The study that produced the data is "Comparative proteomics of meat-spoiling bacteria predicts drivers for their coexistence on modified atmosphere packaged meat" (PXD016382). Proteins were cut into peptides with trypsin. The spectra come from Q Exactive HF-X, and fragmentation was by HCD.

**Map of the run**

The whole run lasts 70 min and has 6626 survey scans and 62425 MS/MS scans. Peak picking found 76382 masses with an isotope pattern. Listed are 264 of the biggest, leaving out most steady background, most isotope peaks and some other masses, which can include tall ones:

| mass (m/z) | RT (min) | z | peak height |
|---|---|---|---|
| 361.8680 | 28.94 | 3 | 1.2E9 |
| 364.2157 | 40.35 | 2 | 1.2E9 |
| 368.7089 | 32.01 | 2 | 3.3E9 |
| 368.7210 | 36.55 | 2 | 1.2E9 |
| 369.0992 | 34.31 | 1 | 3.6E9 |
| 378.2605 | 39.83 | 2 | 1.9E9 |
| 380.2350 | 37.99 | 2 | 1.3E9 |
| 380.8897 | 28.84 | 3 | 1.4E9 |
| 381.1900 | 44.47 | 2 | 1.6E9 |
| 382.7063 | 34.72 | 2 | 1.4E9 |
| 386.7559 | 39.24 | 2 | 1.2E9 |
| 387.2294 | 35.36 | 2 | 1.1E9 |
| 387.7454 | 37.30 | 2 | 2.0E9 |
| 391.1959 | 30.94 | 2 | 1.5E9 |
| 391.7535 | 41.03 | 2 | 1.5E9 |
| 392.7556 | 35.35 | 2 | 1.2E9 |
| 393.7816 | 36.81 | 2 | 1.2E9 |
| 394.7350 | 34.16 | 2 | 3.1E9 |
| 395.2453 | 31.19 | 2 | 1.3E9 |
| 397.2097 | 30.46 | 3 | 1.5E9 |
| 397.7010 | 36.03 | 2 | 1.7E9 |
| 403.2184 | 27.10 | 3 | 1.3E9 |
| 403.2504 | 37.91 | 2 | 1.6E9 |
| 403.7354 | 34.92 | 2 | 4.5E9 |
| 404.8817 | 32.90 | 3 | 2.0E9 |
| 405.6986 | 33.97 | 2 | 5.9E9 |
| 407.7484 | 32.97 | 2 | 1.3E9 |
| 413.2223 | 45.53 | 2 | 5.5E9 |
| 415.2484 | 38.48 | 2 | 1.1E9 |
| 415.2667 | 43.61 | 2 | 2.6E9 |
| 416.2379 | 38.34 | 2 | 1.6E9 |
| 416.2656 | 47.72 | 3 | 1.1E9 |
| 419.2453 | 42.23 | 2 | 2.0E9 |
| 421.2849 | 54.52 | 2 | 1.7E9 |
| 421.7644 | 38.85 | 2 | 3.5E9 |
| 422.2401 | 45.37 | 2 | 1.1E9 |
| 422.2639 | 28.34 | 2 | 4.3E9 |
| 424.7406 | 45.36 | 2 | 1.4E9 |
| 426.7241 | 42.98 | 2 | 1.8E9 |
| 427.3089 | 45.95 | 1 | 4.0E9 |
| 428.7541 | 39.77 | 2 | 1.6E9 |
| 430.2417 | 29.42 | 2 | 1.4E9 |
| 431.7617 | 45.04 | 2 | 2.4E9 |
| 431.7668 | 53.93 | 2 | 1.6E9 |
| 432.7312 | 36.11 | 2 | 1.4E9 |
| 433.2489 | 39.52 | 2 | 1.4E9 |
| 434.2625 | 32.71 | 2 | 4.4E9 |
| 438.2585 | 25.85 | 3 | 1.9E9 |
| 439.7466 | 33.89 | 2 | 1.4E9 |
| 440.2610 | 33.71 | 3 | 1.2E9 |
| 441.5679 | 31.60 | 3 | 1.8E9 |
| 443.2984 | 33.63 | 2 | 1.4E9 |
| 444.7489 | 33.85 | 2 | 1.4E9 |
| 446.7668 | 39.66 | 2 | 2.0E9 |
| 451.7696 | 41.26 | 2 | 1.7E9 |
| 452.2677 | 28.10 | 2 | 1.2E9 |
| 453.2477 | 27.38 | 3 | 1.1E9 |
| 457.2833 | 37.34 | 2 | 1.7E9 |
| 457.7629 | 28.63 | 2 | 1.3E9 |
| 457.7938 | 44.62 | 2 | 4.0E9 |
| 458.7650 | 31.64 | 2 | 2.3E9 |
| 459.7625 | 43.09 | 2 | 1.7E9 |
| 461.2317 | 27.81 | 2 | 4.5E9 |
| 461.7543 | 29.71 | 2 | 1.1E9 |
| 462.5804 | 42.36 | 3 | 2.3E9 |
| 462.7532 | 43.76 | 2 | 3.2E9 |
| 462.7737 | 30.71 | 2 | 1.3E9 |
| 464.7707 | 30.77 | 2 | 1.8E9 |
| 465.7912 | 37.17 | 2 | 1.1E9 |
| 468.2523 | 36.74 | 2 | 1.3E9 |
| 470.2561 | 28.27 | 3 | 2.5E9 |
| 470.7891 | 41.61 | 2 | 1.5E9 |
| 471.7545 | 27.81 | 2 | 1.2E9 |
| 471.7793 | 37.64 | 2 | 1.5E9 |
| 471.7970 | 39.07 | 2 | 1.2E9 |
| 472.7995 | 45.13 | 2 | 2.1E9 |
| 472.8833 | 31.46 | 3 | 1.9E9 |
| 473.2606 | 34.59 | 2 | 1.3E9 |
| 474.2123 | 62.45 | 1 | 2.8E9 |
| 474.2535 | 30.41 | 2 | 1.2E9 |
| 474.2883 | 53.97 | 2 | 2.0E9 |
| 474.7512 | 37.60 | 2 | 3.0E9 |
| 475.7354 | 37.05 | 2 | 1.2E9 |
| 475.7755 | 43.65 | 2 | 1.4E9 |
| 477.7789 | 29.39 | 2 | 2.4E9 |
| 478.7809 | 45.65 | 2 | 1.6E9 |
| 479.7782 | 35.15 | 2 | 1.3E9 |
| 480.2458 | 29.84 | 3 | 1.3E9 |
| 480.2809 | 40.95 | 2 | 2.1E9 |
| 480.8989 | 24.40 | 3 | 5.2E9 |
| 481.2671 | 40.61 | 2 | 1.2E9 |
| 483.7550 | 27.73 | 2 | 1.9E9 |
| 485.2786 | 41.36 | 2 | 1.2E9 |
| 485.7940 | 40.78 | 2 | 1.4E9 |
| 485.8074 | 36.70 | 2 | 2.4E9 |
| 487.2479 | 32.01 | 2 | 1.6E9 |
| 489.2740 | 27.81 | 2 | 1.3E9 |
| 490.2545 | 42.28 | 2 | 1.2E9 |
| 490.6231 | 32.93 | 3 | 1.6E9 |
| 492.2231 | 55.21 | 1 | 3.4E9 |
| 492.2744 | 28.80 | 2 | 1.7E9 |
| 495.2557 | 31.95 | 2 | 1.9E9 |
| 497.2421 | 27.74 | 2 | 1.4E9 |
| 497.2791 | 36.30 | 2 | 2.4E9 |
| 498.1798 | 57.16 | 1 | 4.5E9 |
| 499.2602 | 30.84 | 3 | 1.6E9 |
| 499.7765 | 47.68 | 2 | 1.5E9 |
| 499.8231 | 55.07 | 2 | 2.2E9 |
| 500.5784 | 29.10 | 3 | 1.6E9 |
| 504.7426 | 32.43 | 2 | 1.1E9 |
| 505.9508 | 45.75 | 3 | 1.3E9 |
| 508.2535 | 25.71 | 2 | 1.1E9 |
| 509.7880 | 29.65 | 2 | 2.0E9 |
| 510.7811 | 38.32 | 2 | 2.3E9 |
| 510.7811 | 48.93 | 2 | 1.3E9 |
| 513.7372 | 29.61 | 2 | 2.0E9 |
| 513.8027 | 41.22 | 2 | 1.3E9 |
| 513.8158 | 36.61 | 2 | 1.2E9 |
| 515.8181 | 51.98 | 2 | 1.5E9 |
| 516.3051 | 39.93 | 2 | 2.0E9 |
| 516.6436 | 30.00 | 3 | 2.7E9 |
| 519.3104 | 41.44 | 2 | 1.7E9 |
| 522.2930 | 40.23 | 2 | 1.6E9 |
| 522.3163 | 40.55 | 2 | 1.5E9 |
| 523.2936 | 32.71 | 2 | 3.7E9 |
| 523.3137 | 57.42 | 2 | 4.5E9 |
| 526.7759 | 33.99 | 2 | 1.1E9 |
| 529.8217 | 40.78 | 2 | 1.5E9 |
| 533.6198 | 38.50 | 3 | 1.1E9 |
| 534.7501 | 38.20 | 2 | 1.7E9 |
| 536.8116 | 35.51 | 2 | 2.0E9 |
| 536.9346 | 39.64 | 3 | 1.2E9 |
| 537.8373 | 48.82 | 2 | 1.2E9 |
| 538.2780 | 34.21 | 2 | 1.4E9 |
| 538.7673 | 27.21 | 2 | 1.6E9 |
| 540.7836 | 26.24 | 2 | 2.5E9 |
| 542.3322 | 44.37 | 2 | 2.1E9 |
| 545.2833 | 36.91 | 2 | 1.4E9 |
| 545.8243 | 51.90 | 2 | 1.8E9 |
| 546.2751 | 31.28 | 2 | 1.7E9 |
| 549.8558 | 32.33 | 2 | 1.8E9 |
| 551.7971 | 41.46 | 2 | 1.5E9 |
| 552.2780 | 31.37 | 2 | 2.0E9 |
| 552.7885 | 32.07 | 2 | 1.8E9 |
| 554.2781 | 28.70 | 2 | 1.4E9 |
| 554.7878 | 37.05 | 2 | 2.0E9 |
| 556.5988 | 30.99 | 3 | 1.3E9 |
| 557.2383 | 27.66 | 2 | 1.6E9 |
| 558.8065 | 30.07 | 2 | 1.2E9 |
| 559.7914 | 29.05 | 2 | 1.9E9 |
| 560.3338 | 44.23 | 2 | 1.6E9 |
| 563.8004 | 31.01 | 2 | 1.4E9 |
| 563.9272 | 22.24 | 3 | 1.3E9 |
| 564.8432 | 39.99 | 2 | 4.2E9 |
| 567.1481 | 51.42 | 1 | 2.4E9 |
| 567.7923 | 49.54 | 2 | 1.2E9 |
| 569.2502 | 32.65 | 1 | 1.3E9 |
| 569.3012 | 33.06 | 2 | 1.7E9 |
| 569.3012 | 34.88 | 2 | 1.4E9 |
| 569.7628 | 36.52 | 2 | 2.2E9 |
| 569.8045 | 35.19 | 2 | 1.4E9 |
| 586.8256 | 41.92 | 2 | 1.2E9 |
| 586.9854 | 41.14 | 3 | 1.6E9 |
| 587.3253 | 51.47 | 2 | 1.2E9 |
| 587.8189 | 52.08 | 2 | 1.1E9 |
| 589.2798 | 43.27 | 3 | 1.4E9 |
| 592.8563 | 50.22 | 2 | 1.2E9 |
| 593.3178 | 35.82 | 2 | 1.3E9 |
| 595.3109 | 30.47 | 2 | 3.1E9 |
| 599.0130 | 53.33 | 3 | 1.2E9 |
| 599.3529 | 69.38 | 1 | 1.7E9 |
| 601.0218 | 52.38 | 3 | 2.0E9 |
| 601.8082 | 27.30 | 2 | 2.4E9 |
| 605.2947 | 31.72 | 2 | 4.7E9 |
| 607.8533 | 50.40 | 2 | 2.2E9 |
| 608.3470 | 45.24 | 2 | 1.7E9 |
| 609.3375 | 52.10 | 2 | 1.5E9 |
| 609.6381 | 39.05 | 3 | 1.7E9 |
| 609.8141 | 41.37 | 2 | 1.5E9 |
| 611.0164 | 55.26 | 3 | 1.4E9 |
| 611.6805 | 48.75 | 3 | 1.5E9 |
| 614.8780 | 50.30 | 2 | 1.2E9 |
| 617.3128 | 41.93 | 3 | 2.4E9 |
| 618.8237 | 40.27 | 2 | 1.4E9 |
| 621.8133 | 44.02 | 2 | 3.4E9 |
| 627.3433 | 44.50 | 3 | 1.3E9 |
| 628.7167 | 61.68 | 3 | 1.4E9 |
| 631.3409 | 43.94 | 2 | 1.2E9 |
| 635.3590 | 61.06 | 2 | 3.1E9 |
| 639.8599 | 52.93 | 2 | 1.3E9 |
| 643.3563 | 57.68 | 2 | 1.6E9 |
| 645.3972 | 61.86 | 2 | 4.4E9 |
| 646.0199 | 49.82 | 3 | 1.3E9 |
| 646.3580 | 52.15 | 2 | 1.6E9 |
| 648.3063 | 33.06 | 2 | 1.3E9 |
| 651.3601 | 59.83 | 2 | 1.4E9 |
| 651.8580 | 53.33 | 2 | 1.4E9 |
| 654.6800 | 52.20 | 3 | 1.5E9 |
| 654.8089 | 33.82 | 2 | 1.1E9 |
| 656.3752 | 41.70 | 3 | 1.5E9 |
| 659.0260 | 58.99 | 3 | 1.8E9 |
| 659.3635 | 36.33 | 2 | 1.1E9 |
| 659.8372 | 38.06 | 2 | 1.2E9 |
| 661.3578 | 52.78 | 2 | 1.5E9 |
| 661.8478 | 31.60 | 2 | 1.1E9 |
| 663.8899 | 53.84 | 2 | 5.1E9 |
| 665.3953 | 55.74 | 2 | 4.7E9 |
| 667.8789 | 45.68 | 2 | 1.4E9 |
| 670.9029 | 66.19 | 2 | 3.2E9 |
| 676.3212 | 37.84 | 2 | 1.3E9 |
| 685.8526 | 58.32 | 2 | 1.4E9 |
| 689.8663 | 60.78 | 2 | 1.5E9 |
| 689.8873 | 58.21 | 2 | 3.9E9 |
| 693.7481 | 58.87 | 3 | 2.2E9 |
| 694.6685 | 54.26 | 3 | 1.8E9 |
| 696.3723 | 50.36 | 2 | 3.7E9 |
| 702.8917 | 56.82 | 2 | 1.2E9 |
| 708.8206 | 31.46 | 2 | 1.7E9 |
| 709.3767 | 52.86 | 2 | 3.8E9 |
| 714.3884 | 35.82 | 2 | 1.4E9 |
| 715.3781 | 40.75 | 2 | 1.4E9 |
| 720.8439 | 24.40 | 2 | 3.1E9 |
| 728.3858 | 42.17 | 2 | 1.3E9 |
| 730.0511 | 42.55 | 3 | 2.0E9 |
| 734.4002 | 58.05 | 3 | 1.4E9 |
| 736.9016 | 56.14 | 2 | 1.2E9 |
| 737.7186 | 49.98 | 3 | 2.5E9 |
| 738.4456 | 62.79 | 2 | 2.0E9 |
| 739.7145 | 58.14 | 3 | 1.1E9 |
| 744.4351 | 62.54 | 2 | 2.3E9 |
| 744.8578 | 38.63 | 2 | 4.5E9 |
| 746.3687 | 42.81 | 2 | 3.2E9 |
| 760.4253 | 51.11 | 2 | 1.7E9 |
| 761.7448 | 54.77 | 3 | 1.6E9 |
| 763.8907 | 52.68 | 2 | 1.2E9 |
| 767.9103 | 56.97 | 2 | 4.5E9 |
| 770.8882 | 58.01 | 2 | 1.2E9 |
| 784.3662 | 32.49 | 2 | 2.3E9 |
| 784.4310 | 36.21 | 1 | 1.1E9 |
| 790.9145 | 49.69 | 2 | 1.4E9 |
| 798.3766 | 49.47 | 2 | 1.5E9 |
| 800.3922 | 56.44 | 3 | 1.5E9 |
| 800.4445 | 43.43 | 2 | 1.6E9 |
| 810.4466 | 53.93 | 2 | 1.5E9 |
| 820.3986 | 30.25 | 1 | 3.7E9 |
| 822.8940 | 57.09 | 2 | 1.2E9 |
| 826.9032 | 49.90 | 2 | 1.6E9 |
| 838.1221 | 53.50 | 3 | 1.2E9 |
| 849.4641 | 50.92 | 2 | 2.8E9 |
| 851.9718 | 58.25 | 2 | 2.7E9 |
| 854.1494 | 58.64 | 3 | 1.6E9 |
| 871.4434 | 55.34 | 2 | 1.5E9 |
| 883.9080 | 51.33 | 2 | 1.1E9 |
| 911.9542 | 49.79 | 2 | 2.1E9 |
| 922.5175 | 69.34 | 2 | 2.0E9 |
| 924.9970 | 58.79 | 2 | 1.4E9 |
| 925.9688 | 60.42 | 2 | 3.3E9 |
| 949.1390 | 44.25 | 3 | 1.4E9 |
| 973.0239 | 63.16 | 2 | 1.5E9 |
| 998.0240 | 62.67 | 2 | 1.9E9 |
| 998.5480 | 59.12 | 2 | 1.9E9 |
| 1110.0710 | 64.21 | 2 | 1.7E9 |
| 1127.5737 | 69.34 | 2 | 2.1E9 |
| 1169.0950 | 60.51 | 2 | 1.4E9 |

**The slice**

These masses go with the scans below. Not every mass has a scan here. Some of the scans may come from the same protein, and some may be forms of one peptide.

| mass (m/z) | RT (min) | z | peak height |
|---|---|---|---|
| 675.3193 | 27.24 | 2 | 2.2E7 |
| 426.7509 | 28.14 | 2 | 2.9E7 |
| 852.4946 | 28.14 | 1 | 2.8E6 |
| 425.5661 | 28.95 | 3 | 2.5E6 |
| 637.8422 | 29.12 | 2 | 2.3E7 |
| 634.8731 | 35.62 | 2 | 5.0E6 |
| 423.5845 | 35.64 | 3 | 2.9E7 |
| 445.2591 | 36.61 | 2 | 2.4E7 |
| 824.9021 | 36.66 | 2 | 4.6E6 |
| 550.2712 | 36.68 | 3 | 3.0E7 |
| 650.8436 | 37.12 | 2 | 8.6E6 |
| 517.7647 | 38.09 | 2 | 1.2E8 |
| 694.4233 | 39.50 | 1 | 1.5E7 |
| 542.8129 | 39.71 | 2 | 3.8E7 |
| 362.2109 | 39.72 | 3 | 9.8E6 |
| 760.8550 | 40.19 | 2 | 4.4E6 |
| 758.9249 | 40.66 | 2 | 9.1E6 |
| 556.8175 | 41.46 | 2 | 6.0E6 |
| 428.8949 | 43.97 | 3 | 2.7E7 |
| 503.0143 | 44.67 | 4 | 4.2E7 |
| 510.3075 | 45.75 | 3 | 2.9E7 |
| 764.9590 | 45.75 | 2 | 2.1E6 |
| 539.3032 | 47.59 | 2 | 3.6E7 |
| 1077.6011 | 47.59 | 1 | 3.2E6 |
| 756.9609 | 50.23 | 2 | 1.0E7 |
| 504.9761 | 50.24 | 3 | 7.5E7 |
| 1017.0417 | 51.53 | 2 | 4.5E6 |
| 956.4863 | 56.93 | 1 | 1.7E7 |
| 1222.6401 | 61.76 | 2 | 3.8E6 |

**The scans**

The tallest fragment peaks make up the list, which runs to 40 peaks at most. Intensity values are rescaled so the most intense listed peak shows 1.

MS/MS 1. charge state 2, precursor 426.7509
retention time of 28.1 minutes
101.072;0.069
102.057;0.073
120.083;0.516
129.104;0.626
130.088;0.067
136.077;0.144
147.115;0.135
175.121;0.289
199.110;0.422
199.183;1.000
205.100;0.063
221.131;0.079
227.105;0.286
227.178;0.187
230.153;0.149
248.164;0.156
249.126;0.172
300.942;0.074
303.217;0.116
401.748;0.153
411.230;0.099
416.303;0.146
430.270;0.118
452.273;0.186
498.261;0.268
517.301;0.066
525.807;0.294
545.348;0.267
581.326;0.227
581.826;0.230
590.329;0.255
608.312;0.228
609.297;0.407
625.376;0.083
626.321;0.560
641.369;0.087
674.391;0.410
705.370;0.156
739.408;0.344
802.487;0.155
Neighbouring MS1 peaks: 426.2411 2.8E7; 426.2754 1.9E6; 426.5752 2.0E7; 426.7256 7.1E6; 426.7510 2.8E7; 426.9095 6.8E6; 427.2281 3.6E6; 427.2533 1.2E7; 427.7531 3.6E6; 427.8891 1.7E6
Top hit: IIQSYTK
Match confidence: high, 99%
Other possibilities: none found
Source protein: UDP-N-acetylglucosamine 2-epimerase (Non-hydrolyzing) (wecB, A0AAW9JSX2)
Fragment matches: 101.072: Imm-Q, 129.104: y(1)-H2O, 130.088: y(1)-NH3, 136.077: Imm-Y, 147.115: y(1), 199.183: a(2), 227.178: b(2), 230.153: y(2)-H2O, 248.164: y(2), 411.230: y(3), 498.261: y(4), 608.312: y(5)-H2O, 609.297: y(5)-NH3, 626.321: y(5), 739.408: y(6)
Probable second peptide in the scan: PEFTKEEIKR, charge 3, m/z 426.24; its peaks: 175.121: y(1), 227.105: b(2), 303.217: y(2), 416.303: y(3), 545.348: y(4), 674.391: y(5), 802.487: y(6)

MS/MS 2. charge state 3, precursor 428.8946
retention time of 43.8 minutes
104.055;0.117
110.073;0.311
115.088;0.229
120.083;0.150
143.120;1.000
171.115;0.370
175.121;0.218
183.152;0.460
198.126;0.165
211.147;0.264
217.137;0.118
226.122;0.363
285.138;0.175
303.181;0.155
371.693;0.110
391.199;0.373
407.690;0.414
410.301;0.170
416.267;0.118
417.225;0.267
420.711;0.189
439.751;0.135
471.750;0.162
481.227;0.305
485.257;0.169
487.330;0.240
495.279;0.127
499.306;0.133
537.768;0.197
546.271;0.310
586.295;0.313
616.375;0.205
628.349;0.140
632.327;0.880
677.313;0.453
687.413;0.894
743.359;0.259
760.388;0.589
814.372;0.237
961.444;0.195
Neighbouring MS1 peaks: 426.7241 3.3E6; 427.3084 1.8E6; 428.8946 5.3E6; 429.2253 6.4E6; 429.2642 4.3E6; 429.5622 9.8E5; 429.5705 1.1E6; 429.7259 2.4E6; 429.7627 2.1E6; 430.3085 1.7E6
Top hit: IPIFHMEAGNR
Match confidence: high, 99%
Other possibilities: none found
Source protein: UDP-N-acetylglucosamine 2-epimerase (Non-hydrolyzing) (wecB, A0AAW9JSX2)
Fragment matches: 104.055: Imm-M, 110.073: Imm-H, 120.083: Imm-F, 175.121: y(1), 183.152: a(2), 211.147: b(2), 391.199: y(10)+++, 407.690: y(7)++, 417.225: y(4), 481.227: y(8)++, 495.279: internal-PIFH, 537.768: y(9)++, 546.271: y(5), 586.295: y(10)++, 677.313: y(6), 814.372: y(7), 961.444: y(8)

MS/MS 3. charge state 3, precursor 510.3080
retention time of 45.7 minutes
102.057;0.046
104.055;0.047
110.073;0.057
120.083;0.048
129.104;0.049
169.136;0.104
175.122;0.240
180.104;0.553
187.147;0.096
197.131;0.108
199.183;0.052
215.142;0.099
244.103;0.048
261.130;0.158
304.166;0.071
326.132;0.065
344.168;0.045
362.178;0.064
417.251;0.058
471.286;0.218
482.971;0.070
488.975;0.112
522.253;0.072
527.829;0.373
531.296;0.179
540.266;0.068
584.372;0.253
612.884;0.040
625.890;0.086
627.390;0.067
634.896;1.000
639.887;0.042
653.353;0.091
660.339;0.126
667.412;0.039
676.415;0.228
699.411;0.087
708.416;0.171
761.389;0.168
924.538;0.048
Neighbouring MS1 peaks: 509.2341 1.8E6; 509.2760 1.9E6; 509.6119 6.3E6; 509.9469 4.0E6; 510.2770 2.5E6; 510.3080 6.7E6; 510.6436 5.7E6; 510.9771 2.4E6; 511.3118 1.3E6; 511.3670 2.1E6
Top hit: LM(ox)TIIGTRPEIIR
Match confidence: high, 99%
Other possibilities: none found
Source protein: UDP-N-acetylglucosamine 2-epimerase (Non-hydrolyzing) (wecB, A0AAW9JSX2)
Fragment matches: 102.057: Imm-E, 104.055: Imm-M, 175.122: y(1), 187.147: internal-TI-CO, 197.131: b(2)-CH4SO, 215.142: internal-TI, 261.130: b(2), 344.168: b(3)-H2O, 362.178: b(3), 471.286: y(8)++, 488.975: precursor-CH4SO+++, 527.829: y(9)++, 584.372: y(10)++, 625.890: y(11)-H2O++, 627.390: y(5), 634.896: y(11)++, 676.415: y(12)-CH4SO++, 699.411: y(12)-H2O++, 708.416: y(12)++, 924.538: y(8)-NH3
Probable second peptide in the scan: MGHITILTENIER, charge 3, m/z 509.61; its peaks: 304.166: y(2), 326.132: b(3), 417.251: y(3), 531.296: y(4), 540.266: b(5), 653.353: b(6), 660.339: y(5), 761.389: y(6)

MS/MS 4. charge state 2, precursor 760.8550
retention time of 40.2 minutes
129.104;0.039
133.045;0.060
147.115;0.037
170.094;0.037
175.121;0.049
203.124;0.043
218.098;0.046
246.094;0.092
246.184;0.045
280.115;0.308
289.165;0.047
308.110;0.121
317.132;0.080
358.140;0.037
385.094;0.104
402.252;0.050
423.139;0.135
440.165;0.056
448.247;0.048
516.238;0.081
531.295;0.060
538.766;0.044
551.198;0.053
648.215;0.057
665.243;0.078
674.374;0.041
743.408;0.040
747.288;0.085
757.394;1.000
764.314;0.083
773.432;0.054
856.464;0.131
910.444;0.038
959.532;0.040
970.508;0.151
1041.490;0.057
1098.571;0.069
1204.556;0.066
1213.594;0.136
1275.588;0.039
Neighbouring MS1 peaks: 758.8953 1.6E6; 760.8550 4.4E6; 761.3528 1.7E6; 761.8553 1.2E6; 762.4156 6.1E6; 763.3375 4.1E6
Top hit: C(cam)FDQNVPEEINR
Match confidence: high, 99%
Other possibilities: none found
Source protein: UDP-N-acetylglucosamine 2-epimerase (Non-hydrolyzing) (wecB, A0AAW9JSX2)
Fragment matches: 133.045: a(1), 175.121: y(1), 280.115: a(2), 289.165: y(2), 308.110: b(2), 358.140: internal-DQN, 402.252: y(3), 423.139: b(3), 531.295: y(4), 551.198: b(4), 648.215: b(5)-NH3, 665.243: b(5), 747.288: b(6)-NH3, 757.394: y(6), 764.314: b(6), 856.464: y(7), 970.508: y(8), 1098.571: y(9), 1213.594: y(10)
Probable second peptide in the scan: NMAYMNSNVTYGR, charge 2, m/z 760.85; its peaks: 246.094: b(2), 317.132: b(3), 910.444: y(8), 1041.490: y(9), 1204.556: y(10), 1275.588: y(11)

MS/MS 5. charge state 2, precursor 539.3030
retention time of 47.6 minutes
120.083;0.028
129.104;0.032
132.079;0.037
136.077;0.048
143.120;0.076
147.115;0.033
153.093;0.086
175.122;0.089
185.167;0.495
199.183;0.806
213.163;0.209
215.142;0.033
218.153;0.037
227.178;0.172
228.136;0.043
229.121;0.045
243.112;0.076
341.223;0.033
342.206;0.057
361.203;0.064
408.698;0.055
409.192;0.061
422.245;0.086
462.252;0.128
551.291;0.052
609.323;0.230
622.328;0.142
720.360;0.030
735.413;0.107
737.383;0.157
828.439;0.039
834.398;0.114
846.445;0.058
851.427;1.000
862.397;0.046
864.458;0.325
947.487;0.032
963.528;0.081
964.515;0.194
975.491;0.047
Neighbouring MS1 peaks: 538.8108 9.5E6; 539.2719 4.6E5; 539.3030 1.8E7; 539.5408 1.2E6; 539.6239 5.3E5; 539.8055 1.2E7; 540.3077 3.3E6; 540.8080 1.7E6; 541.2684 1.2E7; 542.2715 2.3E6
Top hit: IINQFTWR
Match confidence: high, 99%
Other possibilities: none found
Source protein: UDP-N-acetylglucosamine 2-epimerase (Non-hydrolyzing) (wecB, A0AAW9JSX2)
Fragment matches: 120.083: Imm-F, 175.122: y(1), 199.183: a(2), 227.178: b(2), 228.136: internal-IN, 243.112: internal-NQ, 341.223: b(3), 361.203: y(2), 462.252: y(3), 609.323: y(4), 720.360: y(5)-NH3, 737.383: y(5), 834.398: y(6)-NH3, 851.427: y(6), 947.487: y(7)-NH3, 964.515: y(7)
Probable second peptide in the scan: IVELAEGFAK, charge 2, m/z 538.81; its peaks: 147.115: y(1), 213.163: b(2), 218.153: y(2), 342.206: b(3), 422.245: y(4), 551.291: y(5), 622.328: y(6), 735.413: y(7), 864.458: y(8), 963.528: y(9)

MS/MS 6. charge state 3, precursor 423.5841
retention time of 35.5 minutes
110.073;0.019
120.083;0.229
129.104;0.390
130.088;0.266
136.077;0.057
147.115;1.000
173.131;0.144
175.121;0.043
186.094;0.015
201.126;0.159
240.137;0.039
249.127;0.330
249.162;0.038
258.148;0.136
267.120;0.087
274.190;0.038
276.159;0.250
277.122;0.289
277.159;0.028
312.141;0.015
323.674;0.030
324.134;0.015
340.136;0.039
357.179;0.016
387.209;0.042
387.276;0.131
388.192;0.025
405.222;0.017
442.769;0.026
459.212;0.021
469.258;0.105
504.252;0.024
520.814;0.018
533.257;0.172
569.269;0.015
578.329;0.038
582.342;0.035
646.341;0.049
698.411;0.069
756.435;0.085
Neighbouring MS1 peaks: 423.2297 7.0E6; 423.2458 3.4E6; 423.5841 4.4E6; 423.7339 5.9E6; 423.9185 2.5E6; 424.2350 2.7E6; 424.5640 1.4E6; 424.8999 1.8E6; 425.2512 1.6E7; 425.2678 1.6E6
Top hit: IDGVKPIDANVK
Match confidence: fairly high, 90%
Other possibilities: none found
Source protein: Phosphate-binding protein (RAK27_08875, A0AAW9JTA4)
Fragment matches: 129.104: y(1)-H2O, 130.088: y(1)-NH3, 147.115: y(1), 201.126: a(2), 258.148: a(3), 442.769: y(8)++, 520.814: y(10)++, 578.329: y(11)++, 756.435: y(7)

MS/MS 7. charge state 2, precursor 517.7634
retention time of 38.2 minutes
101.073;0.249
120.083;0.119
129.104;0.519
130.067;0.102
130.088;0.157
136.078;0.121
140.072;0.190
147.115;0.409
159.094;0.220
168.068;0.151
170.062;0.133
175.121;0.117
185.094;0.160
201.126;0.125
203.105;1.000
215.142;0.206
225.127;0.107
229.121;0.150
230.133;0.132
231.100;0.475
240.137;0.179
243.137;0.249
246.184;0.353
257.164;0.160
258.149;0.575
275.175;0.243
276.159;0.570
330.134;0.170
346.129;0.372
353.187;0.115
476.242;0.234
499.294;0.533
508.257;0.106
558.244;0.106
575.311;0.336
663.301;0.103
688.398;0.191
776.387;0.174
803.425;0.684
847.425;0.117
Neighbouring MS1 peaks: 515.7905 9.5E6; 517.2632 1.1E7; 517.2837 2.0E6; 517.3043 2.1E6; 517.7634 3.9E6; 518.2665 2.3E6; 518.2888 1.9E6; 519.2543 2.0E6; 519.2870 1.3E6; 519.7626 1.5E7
Top hit: WALDGQESK picked at isotope +1
Match confidence: medium, 70%
Other possibilities: none found
Source protein: Phosphate-binding protein (RAK27_08875, A0AAW9JTA4), if the peptide is right
Fragment matches: 130.088: y(1)-NH3, 147.115: y(1), 159.094: Imm-W, 230.133: a(2), 663.301: y(6), 776.387: y(7), 847.425: y(8)

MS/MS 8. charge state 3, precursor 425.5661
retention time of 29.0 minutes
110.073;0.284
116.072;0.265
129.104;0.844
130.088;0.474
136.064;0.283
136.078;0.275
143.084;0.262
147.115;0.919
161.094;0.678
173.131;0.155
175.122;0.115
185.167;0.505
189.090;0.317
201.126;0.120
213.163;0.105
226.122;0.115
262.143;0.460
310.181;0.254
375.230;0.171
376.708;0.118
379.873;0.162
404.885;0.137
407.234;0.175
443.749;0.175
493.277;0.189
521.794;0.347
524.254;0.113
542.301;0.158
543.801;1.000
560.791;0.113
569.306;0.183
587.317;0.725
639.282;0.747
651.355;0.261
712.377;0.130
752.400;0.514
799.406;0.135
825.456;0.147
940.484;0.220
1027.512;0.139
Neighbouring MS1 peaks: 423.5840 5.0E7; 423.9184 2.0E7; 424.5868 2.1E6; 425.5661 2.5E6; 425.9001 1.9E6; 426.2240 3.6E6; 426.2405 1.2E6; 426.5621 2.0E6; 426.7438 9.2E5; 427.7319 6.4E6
Top hit: TSTERPEVLDK
Match confidence: fairly high, 90%
Other possibilities: none found
Source protein: UDP-N-acetylglucosamine 2-epimerase (Non-hydrolyzing) (wecB, A0AAW9JSX2)
Fragment matches: 129.104: y(1)-H2O, 130.088: y(1)-NH3, 147.115: y(1), 161.094: a(2), 189.090: b(2), 262.143: y(2), 375.230: y(3), 493.277: y(8)++, 543.801: y(9)++, 587.317: y(10)++

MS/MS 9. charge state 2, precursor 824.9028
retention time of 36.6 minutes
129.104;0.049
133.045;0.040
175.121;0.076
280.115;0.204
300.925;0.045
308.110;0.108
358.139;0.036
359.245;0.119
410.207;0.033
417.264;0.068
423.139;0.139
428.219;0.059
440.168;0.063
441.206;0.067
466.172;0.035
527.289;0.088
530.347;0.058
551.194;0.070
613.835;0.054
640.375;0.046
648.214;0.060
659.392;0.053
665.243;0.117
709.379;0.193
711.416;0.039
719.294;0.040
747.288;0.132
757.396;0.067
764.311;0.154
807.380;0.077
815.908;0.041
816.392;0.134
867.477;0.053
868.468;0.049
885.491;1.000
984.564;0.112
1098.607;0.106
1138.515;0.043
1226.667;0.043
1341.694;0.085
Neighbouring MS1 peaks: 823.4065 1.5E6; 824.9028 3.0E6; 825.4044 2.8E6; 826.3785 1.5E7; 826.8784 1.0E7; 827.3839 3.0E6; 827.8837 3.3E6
Relative to scan 4, this peptide measures about 128.10 Da heavier. Shared peaks include scan 4's b(2), b(3), b(4), b(5) and b(6). Shifted by that mass: scan 4's y(2) to 417.264 (y(3) here), y(3) to 530.347 (y(4) here), y(4) to 659.392 (y(5) here), y(6) to 885.491 (y(7) here), y(7) to 984.564 (y(8) here).
Top hit: C(cam)FDQNVPEEINRK
Match confidence: high, 99%
Other possibilities: none found
Source protein: UDP-N-acetylglucosamine 2-epimerase (Non-hydrolyzing) (wecB, A0AAW9JSX2)
Fragment matches: 129.104: y(1)-H2O, 133.045: a(1), 280.115: a(2), 308.110: b(2), 358.139: internal-DQN, 417.264: y(3), 423.139: b(3), 530.347: y(4), 551.194: b(4), 613.835: y(10)++, 648.214: b(5)-NH3, 659.392: y(5), 665.243: b(5), 747.288: b(6)-NH3, 764.311: b(6), 816.392: precursor-NH3++, 867.477: y(7)-H2O, 868.468: y(7)-NH3, 885.491: y(7), 984.564: y(8), 1098.607: y(9), 1226.667: y(10), 1341.694: y(11)

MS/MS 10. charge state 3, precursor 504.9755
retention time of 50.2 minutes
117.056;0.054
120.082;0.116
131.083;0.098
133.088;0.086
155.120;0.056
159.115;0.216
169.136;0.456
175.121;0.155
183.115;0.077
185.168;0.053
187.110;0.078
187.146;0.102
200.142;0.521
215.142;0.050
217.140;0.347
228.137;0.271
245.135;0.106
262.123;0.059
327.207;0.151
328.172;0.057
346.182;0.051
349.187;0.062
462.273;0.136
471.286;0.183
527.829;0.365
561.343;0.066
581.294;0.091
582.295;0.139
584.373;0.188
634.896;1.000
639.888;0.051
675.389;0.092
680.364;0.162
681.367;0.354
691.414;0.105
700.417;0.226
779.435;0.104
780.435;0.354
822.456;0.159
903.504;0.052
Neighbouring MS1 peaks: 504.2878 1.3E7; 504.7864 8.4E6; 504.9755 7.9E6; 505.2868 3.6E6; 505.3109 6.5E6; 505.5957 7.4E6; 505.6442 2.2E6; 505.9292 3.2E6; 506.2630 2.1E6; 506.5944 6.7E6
Relative to scan 3, this peptide measures about 16.00 Da lighter. Shared peaks include scan 3's y(1), y(8)++, y(9)++, y(10)++ and y(11)++. Moved by the same mass, divided by the ion's charge: that scan's b(2) to 245.135, b(3) to 346.182, y(12)++ to 700.417.
Top hit: LMTIIGTRPEIIR
Match confidence: high, 99%
Other possibilities: none found
Source protein: UDP-N-acetylglucosamine 2-epimerase (Non-hydrolyzing) (wecB, A0AAW9JSX2)
Fragment matches: 175.121: y(1), 187.146: internal-TI-CO, 215.142: internal-TI, 217.140: a(2), 245.135: b(2), 328.172: b(3)-H2O, 346.182: b(3), 471.286: y(8)++, 527.829: y(9)++, 584.373: y(10)++, 634.896: y(11)++, 691.414: y(12)-H2O++, 700.417: y(12)++
Probable second peptide in the scan: SVFNVLSSR, charge 2, m/z 504.78; its peaks: 187.110: b(2), 349.187: y(3), 462.273: y(4), 561.343: y(5), 675.389: y(6), 822.456: y(7)

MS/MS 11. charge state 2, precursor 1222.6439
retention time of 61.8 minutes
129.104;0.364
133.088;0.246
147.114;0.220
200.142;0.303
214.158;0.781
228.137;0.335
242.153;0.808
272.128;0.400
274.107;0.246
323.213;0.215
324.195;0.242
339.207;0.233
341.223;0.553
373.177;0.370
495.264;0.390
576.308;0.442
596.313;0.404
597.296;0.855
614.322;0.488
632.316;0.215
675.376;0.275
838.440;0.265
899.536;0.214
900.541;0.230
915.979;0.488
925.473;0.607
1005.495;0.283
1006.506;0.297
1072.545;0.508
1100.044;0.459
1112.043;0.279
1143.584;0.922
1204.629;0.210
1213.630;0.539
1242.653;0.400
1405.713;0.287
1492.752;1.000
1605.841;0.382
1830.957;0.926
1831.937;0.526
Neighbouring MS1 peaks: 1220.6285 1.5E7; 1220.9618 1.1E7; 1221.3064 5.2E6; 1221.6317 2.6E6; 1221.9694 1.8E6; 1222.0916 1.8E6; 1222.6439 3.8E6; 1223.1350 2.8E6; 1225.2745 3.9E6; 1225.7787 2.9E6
Top hit: QIVGDTPGAISYVAFSYVNDTVK
Match confidence: high, 99%
Other possibilities: none found
Source protein: Phosphate-binding protein (RAK27_08875, A0AAW9JTA4)
Fragment matches: 129.104: y(1)-H2O, 147.114: y(1), 214.158: a(2), 242.153: b(2), 272.128: internal-VGD, 274.107: internal-GDT, 323.213: b(3)-H2O, 324.195: b(3)-NH3, 339.207: internal-PGAI, 341.223: b(3), 373.177: internal-VGDT, 495.264: b(5)-H2O, 576.308: y(5), 596.313: b(6)-H2O, 597.296: b(6)-NH3, 614.322: b(6), 675.376: y(6), 838.440: y(7), 915.979: y(17)++, 925.473: y(8), 1072.545: y(9), 1143.584: y(10), 1213.630: precursor-H2O++, 1242.653: y(11), 1405.713: y(12), 1492.752: y(13), 1605.841: y(14), 1830.957: y(17)

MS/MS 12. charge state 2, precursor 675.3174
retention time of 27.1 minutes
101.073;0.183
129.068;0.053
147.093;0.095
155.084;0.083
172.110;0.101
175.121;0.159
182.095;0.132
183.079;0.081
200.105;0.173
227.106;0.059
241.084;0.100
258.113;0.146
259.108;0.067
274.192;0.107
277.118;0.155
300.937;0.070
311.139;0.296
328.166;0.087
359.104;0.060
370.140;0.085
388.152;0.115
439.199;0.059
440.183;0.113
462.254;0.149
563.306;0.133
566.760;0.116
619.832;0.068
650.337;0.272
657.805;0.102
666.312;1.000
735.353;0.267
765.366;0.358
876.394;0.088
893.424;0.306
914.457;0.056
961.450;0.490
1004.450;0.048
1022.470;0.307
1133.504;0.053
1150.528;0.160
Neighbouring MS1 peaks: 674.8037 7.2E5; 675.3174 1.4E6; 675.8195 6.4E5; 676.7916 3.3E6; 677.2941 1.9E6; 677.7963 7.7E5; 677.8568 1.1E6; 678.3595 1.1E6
Top hit: QAQEQDSTGMVR
Match confidence: high, 99%
Other possibilities: none found
Source protein: Phosphate-binding protein (RAK27_08875, A0AAW9JTA4)
Fragment matches: 101.073: a(1), 172.110: a(2), 175.121: y(1), 182.095: b(2)-H2O, 183.079: b(2)-NH3, 200.105: b(2), 258.113: internal-QE, 274.192: y(2), 311.139: b(3)-NH3, 328.166: b(3), 439.199: b(4)-H2O, 440.183: b(4)-NH3, 462.254: y(4), 563.306: y(5), 566.760: y(10)-H2O++, 650.337: y(6), 666.312: precursor-H2O++, 765.366: y(7), 876.394: y(8)-NH3, 893.424: y(8), 1004.450: y(9)-H2O, 1022.470: y(9), 1133.504: y(10)-NH3, 1150.528: y(10)

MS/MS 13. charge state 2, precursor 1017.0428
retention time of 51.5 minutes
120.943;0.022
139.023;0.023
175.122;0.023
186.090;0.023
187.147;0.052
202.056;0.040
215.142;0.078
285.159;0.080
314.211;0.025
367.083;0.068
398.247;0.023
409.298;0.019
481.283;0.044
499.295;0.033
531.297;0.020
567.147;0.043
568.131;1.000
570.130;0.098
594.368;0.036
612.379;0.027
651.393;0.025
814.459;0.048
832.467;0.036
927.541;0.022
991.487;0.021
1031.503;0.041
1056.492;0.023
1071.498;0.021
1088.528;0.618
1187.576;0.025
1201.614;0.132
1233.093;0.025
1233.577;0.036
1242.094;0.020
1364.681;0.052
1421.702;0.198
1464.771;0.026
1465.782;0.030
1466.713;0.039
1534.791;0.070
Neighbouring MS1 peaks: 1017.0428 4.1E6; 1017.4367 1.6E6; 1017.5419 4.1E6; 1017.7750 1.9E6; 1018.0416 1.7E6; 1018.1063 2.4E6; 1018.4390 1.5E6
Top hit: TIVGQLGYIPSNQMQVER
Match confidence: high, 99%
Other possibilities: none found
Source protein: Phosphate-binding protein (RAK27_08875, A0AAW9JTA4)
Fragment matches: 175.122: y(1), 186.090: internal-GQ, 187.147: a(2), 215.142: b(2), 285.159: internal-VGQ, 314.211: b(3), 398.247: internal-IVGQ, 481.283: b(5)-H2O, 499.295: b(5), 531.297: y(4), 594.368: b(6)-H2O, 612.379: b(6), 651.393: b(7)-H2O, 814.459: b(8)-H2O, 832.467: b(8), 927.541: b(9)-H2O, 1071.498: y(9)-NH3, 1088.528: y(9), 1201.614: y(10), 1364.681: y(11), 1421.702: y(12), 1534.791: y(13)

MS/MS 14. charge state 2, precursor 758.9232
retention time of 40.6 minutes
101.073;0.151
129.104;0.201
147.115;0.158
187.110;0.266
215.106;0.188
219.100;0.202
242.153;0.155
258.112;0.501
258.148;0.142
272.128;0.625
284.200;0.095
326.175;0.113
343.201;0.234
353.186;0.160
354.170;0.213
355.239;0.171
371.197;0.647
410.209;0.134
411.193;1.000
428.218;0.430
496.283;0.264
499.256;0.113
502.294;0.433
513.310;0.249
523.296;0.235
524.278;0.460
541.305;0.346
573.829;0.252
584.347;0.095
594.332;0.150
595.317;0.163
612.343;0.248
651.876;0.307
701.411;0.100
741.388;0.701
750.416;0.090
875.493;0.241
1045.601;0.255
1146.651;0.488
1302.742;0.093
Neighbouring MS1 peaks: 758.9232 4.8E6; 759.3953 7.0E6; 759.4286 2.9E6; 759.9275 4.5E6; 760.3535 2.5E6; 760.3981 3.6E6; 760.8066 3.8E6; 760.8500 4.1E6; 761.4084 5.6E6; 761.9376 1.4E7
Top hit: DVGVTGITKEELQK
Match confidence: high, 99%
Other possibilities: none found
Source protein: Phosphate-binding protein (RAK27_08875, A0AAW9JTA4)
Fragment matches: 101.073: Imm-Q, 129.104: y(1)-H2O, 147.115: y(1), 187.110: a(2), 215.106: b(2), 258.148: y(2)-NH3, 272.128: b(3), 343.201: a(4), 353.186: b(4)-H2O, 371.197: b(4), 573.829: y(10)++, 651.876: y(12)++, 701.411: y(13)++, 750.416: precursor-NH3++, 875.493: y(7), 1045.601: y(9), 1146.651: y(10), 1302.742: y(12)

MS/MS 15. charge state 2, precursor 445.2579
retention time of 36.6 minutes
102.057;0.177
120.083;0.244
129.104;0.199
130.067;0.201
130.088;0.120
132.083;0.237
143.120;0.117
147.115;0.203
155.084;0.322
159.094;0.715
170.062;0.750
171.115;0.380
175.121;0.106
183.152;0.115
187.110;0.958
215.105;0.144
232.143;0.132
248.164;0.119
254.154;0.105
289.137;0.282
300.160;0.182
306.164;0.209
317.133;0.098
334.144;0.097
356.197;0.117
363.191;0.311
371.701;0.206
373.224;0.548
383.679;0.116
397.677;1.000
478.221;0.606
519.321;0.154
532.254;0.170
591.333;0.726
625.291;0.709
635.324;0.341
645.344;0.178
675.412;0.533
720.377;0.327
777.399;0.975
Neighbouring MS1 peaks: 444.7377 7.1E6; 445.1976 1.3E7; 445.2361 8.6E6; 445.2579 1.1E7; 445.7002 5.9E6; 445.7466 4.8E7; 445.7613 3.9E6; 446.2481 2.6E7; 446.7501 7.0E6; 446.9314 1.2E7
Compared with scan 14, the neutral mass is about 627.33 Da lighter. Recurring here: that scan's b(2) and y(1). Shifted by that mass: scan 14's y(7) to 248.164 (y(2) here), y(10) to 519.321 (y(5) here), y(12) to 675.412 (y(7) here).
Top hit: DVGVTGITK
Match confidence: high, 99%
Other possibilities: none found
Source protein: Phosphate-binding protein (RAK27_08875, A0AAW9JTA4)
Fragment matches: 129.104: y(1)-H2O, 130.088: y(1)-NH3, 147.115: y(1), 187.110: a(2), 215.105: b(2), 248.164: y(2), 519.321: y(5), 675.412: y(7)

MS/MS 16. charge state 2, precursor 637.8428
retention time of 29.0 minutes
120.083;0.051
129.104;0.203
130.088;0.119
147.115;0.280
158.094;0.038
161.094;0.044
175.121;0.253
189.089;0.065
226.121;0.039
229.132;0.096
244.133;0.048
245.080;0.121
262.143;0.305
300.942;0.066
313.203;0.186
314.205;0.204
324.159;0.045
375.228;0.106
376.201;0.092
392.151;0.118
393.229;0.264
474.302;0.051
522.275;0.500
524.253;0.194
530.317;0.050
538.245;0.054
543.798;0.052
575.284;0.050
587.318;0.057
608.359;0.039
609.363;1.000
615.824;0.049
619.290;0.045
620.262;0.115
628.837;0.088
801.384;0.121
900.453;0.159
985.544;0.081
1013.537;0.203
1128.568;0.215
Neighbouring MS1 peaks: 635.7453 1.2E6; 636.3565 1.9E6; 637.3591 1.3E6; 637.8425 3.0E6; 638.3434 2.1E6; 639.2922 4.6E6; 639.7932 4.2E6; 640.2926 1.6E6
Same neutral mass as scan 8, in a different charge state and at about the same time. Shared peaks include that scan's b(2), y(1), y(2), y(3), y(9)++ and y(10)++.
Top hit: TSTERPEVLDK
Match confidence: high, 99%
Other possibilities: none found
Source protein: UDP-N-acetylglucosamine 2-epimerase (Non-hydrolyzing) (wecB, A0AAW9JSX2)
Fragment matches: 129.104: y(1)-H2O, 130.088: y(1)-NH3, 147.115: y(1), 161.094: a(2), 189.089: b(2), 244.133: y(2)-H2O, 262.143: y(2), 375.228: y(3), 474.302: y(4), 543.798: y(9)++, 575.284: b(5), 587.318: y(10)++, 628.837: precursor-H2O++, 801.384: b(7), 900.453: b(8), 985.544: y(8), 1013.537: b(9), 1128.568: b(10)

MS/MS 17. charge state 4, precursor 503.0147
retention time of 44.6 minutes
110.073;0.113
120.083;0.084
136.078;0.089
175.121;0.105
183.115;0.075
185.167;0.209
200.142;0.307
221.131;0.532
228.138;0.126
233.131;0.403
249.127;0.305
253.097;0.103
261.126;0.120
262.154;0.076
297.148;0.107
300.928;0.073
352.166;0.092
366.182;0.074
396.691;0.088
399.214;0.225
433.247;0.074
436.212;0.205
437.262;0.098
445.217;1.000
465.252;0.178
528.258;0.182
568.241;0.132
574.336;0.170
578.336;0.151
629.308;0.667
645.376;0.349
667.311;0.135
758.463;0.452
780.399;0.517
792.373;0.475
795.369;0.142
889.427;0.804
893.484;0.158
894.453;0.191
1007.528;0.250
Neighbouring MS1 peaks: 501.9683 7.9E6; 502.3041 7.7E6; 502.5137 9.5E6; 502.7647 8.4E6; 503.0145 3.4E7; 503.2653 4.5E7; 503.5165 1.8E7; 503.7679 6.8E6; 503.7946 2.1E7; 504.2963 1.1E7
Top hit: IVDHISDINLPYTEHSR
Match confidence: high, 99%
Other possibilities: none found
Source protein: UDP-N-acetylglucosamine 2-epimerase (Non-hydrolyzing) (wecB, A0AAW9JSX2)
Fragment matches: 110.073: Imm-H, 136.078: Imm-Y, 175.121: y(1), 185.167: a(2), 200.142: internal-IN-CO, 228.138: internal-IN, 233.131: b(4)++, 253.097: internal-DH, 261.126: internal-PY, 262.154: y(2), 297.148: y(7)+++, 352.166: internal-VDH, 366.182: internal-DHI, 396.691: y(6)++, 399.214: y(3), 436.212: y(7)-H2O++, 445.217: y(7)++, 465.252: b(4), 528.258: y(4), 578.336: b(5), 629.308: y(5), 780.399: b(7), 792.373: y(6), 889.427: y(7), 893.484: b(8), 1007.528: b(9)
Probable second peptide in the scan: TFLAQSLAR, charge 2, m/z 503.79; its peaks: 249.127: b(2), 433.247: b(4), 574.336: y(5), 645.376: y(6), 758.463: y(7)

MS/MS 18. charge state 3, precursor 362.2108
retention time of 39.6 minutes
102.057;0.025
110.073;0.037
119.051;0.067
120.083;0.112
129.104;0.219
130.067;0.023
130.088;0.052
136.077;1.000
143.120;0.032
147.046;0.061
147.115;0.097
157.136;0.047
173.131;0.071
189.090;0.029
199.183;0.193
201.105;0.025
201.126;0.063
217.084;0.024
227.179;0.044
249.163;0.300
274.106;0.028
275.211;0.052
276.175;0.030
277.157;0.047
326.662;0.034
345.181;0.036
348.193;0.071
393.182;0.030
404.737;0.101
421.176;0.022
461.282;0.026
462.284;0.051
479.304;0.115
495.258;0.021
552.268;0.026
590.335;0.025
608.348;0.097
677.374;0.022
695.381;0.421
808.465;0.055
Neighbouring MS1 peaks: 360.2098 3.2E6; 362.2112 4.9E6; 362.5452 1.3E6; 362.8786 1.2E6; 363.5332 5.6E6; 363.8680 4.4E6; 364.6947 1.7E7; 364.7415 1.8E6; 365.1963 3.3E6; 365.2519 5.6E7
Top hit: YLLSEGFKK
Match confidence: high, 99%
Other possibilities: none found
Source protein: UDP-N-acetylglucosamine 2-epimerase (Non-hydrolyzing) (wecB, A0AAW9JSX2)
Fragment matches: 102.057: Imm-E, 120.083: Imm-F, 129.104: y(1)-H2O, 130.088: y(1)-NH3, 136.077: Imm-Y, 147.115: y(1), 173.131: internal-LS-CO, 189.090: internal-SE-CO, 199.183: internal-LL-CO, 201.126: internal-LS, 217.084: internal-SE, 227.179: internal-LL, 249.163: a(2), 274.106: internal-SEG, 275.211: y(2), 276.175: internal-FK, 277.157: b(2), 348.193: y(6)++, 404.737: y(7)++, 421.176: internal-SEGF, 461.282: y(8)++, 479.304: y(4), 590.335: y(5)-H2O, 608.348: y(5), 677.374: y(6)-H2O, 695.381: y(6), 808.465: y(7)

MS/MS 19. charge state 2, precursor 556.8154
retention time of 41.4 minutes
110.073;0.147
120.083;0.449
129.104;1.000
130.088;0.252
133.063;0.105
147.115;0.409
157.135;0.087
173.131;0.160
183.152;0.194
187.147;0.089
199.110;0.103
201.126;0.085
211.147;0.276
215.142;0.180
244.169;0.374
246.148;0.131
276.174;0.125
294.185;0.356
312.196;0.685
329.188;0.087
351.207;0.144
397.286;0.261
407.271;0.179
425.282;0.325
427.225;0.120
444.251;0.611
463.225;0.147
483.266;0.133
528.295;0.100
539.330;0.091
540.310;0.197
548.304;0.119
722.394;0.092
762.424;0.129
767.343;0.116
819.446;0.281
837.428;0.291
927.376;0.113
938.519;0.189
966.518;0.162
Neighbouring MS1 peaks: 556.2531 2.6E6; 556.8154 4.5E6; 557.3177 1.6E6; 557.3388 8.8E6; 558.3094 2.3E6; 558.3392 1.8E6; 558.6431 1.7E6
Top hit: RYLLSEGFK
Match confidence: fairly high, 90%
Other possibilities: none found
Source protein: UDP-N-acetylglucosamine 2-epimerase (Non-hydrolyzing) (wecB, A0AAW9JSX2)
Fragment matches: 120.083: Imm-F, 129.104: y(1)-H2O, 130.088: y(1)-NH3, 147.115: y(1), 276.174: y(2)-H2O, 294.185: y(2), 351.207: y(3), 463.225: y(4)-NH3, 548.304: precursor-NH3++, 762.424: b(6), 819.446: b(7), 938.519: y(8)-H2O, 966.518: b(8)

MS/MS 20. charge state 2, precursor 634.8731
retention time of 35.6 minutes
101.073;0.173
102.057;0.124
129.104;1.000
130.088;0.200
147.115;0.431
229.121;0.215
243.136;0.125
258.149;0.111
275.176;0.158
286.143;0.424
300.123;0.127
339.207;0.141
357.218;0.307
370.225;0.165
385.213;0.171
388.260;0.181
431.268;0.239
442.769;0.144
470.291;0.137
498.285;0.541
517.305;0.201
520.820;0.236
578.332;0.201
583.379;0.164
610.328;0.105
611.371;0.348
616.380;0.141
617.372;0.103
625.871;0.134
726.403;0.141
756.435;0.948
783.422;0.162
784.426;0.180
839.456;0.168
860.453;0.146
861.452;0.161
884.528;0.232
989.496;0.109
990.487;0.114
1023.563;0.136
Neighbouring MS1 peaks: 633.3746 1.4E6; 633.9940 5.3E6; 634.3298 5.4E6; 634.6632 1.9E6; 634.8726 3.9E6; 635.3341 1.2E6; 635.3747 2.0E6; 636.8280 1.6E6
Same neutral mass as scan 6, in a different charge state and at about the same time. Recurring here: scan 6's y(1), y(7), y(8)++, y(10)++ and y(11)++.
Top hit: IDGVKPIDANVK
Match confidence: high, 99%
Other possibilities: none found
Source protein: Phosphate-binding protein (RAK27_08875, A0AAW9JTA4)
Fragment matches: 129.104: y(1)-H2O, 130.088: y(1)-NH3, 147.115: y(1), 229.121: b(2), 258.149: a(3), 286.143: b(3), 357.218: a(4), 385.213: b(4), 431.268: y(4), 442.769: y(8)++, 520.820: y(10)++, 578.332: y(11)++, 610.328: internal-PIDANV, 625.871: precursor-H2O++, 756.435: y(7), 884.528: y(8), 1023.563: b(10)

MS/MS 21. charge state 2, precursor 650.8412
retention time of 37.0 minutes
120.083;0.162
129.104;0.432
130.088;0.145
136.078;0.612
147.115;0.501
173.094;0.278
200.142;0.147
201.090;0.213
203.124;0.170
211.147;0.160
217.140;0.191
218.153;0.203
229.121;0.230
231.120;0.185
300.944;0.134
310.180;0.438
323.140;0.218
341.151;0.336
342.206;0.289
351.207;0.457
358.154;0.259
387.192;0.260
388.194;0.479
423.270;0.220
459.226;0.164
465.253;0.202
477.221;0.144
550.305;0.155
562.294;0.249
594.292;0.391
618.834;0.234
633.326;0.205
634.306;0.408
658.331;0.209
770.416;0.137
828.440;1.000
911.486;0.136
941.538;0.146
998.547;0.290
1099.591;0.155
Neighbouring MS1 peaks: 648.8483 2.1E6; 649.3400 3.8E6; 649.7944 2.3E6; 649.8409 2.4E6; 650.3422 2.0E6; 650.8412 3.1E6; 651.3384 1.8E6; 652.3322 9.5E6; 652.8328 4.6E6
Top hit: IPIFHM(ox)EAGNR
Match confidence: low, 50%
Other possibilities: none found
Source protein: UDP-N-acetylglucosamine 2-epimerase (Non-hydrolyzing) (wecB, A0AAW9JSX2), if the peptide is right
Fragment matches: 120.083: Imm-F, 211.147: b(2), 594.292: y(10)++

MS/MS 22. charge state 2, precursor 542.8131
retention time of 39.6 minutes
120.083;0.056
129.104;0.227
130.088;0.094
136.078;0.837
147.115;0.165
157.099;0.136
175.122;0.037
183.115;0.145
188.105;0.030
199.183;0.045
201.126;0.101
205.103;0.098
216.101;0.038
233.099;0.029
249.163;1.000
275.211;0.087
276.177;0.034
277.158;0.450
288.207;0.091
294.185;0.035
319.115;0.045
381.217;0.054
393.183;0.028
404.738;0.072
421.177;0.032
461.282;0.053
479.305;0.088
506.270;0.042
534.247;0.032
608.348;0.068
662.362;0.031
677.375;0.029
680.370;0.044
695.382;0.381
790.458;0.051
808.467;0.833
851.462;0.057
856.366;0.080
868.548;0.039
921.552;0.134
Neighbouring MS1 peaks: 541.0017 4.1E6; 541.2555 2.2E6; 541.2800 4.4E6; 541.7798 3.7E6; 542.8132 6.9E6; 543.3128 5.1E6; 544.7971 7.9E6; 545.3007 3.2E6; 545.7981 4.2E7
The same neutral mass as scan 18, at another charge and at about the same time. Recurring here: that scan's y(1), y(2), y(4), y(5), y(6), y(7), y(7)++ and y(8)++.
Top hit: YLLSEGFKK
Match confidence: high, 99%
Other possibilities: none found
Source protein: UDP-N-acetylglucosamine 2-epimerase (Non-hydrolyzing) (wecB, A0AAW9JSX2)
Fragment matches: 120.083: Imm-F, 129.104: y(1)-H2O, 130.088: y(1)-NH3, 136.078: Imm-Y, 147.115: y(1), 183.115: internal-LS-H2O, 201.126: internal-LS, 249.163: a(2), 275.211: y(2), 276.177: internal-FK, 277.158: b(2), 404.738: y(7)++, 421.177: internal-SEGF, 461.282: y(8)++, 479.305: y(4), 608.348: y(5), 677.375: y(6)-H2O, 695.382: y(6), 790.458: y(7)-H2O, 808.467: y(7), 921.552: y(8)

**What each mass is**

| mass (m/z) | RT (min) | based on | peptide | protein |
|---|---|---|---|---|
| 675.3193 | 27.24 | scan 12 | QAQEQDSTGMVR | Phosphate-binding protein (A0AAW9JTA4) |
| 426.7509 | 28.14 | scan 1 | IIQSYTK | wecB |
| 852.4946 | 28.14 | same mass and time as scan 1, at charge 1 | IIQSYTK | wecB |
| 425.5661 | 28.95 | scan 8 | TSTERPEVLDK | wecB |
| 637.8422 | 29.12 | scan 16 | TSTERPEVLDK | wecB |
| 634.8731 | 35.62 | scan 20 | IDGVKPIDANVK | Phosphate-binding protein (A0AAW9JTA4) |
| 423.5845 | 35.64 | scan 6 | IDGVKPIDANVK | Phosphate-binding protein (A0AAW9JTA4) |
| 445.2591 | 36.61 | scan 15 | DVGVTGITK | Phosphate-binding protein (A0AAW9JTA4) |
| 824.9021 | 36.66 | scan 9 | C(cam)FDQNVPEEINRK | wecB |
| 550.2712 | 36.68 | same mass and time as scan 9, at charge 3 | C(cam)FDQNVPEEINRK | wecB |
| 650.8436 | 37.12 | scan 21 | IPIFHM(ox)EAGNR (only a guess) | wecB, if the peptide is right |
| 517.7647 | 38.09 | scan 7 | WALDGQESK picked at isotope +1 (uncertain) | Phosphate-binding protein (A0AAW9JTA4), if the peptide is right |
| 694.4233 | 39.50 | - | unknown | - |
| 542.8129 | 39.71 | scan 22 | YLLSEGFKK | wecB |
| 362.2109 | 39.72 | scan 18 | YLLSEGFKK | wecB |
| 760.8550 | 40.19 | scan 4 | C(cam)FDQNVPEEINR | wecB |
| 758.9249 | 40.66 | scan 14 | DVGVTGITKEELQK | Phosphate-binding protein (A0AAW9JTA4) |
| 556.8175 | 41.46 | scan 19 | RYLLSEGFK | wecB |
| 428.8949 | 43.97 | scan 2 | IPIFHMEAGNR | wecB |
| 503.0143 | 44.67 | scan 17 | IVDHISDINLPYTEHSR | wecB |
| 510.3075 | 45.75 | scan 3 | LM(ox)TIIGTRPEIIR | wecB |
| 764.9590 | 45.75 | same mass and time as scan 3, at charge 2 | LM(ox)TIIGTRPEIIR | wecB |
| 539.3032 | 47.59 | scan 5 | IINQFTWR | wecB |
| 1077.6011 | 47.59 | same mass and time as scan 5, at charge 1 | IINQFTWR | wecB |
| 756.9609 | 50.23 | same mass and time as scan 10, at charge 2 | LMTIIGTRPEIIR | wecB |
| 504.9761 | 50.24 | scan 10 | LMTIIGTRPEIIR | wecB |
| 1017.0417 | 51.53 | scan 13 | TIVGQLGYIPSNQMQVER | Phosphate-binding protein (A0AAW9JTA4) |
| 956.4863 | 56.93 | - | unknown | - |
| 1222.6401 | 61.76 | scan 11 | QIVGDTPGAISYVAFSYVNDTVK | Phosphate-binding protein (A0AAW9JTA4) |

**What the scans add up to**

- Scans 1, 2, 3, 4, 5, 8, 9, 10, 16, 17, 18, 19 and 22: 10 peptides of UDP-N-acetylglucosamine 2-epimerase (Non-hydrolyzing) (wecB, A0AAW9JSX2). These scans cover residues 6-18, 112-162, 301-311 and 359-373 of its 374 residues. Scan 21 may belong here too.
- Scans 6, 11, 12, 13, 14, 15 and 20: 6 peptides of Phosphate-binding protein (RAK27_08875, A0AAW9JTA4). These scans cover residues 114-127, 173-207, 211-222 and 259-276 of its 285 residues. Scan 7 may belong here too.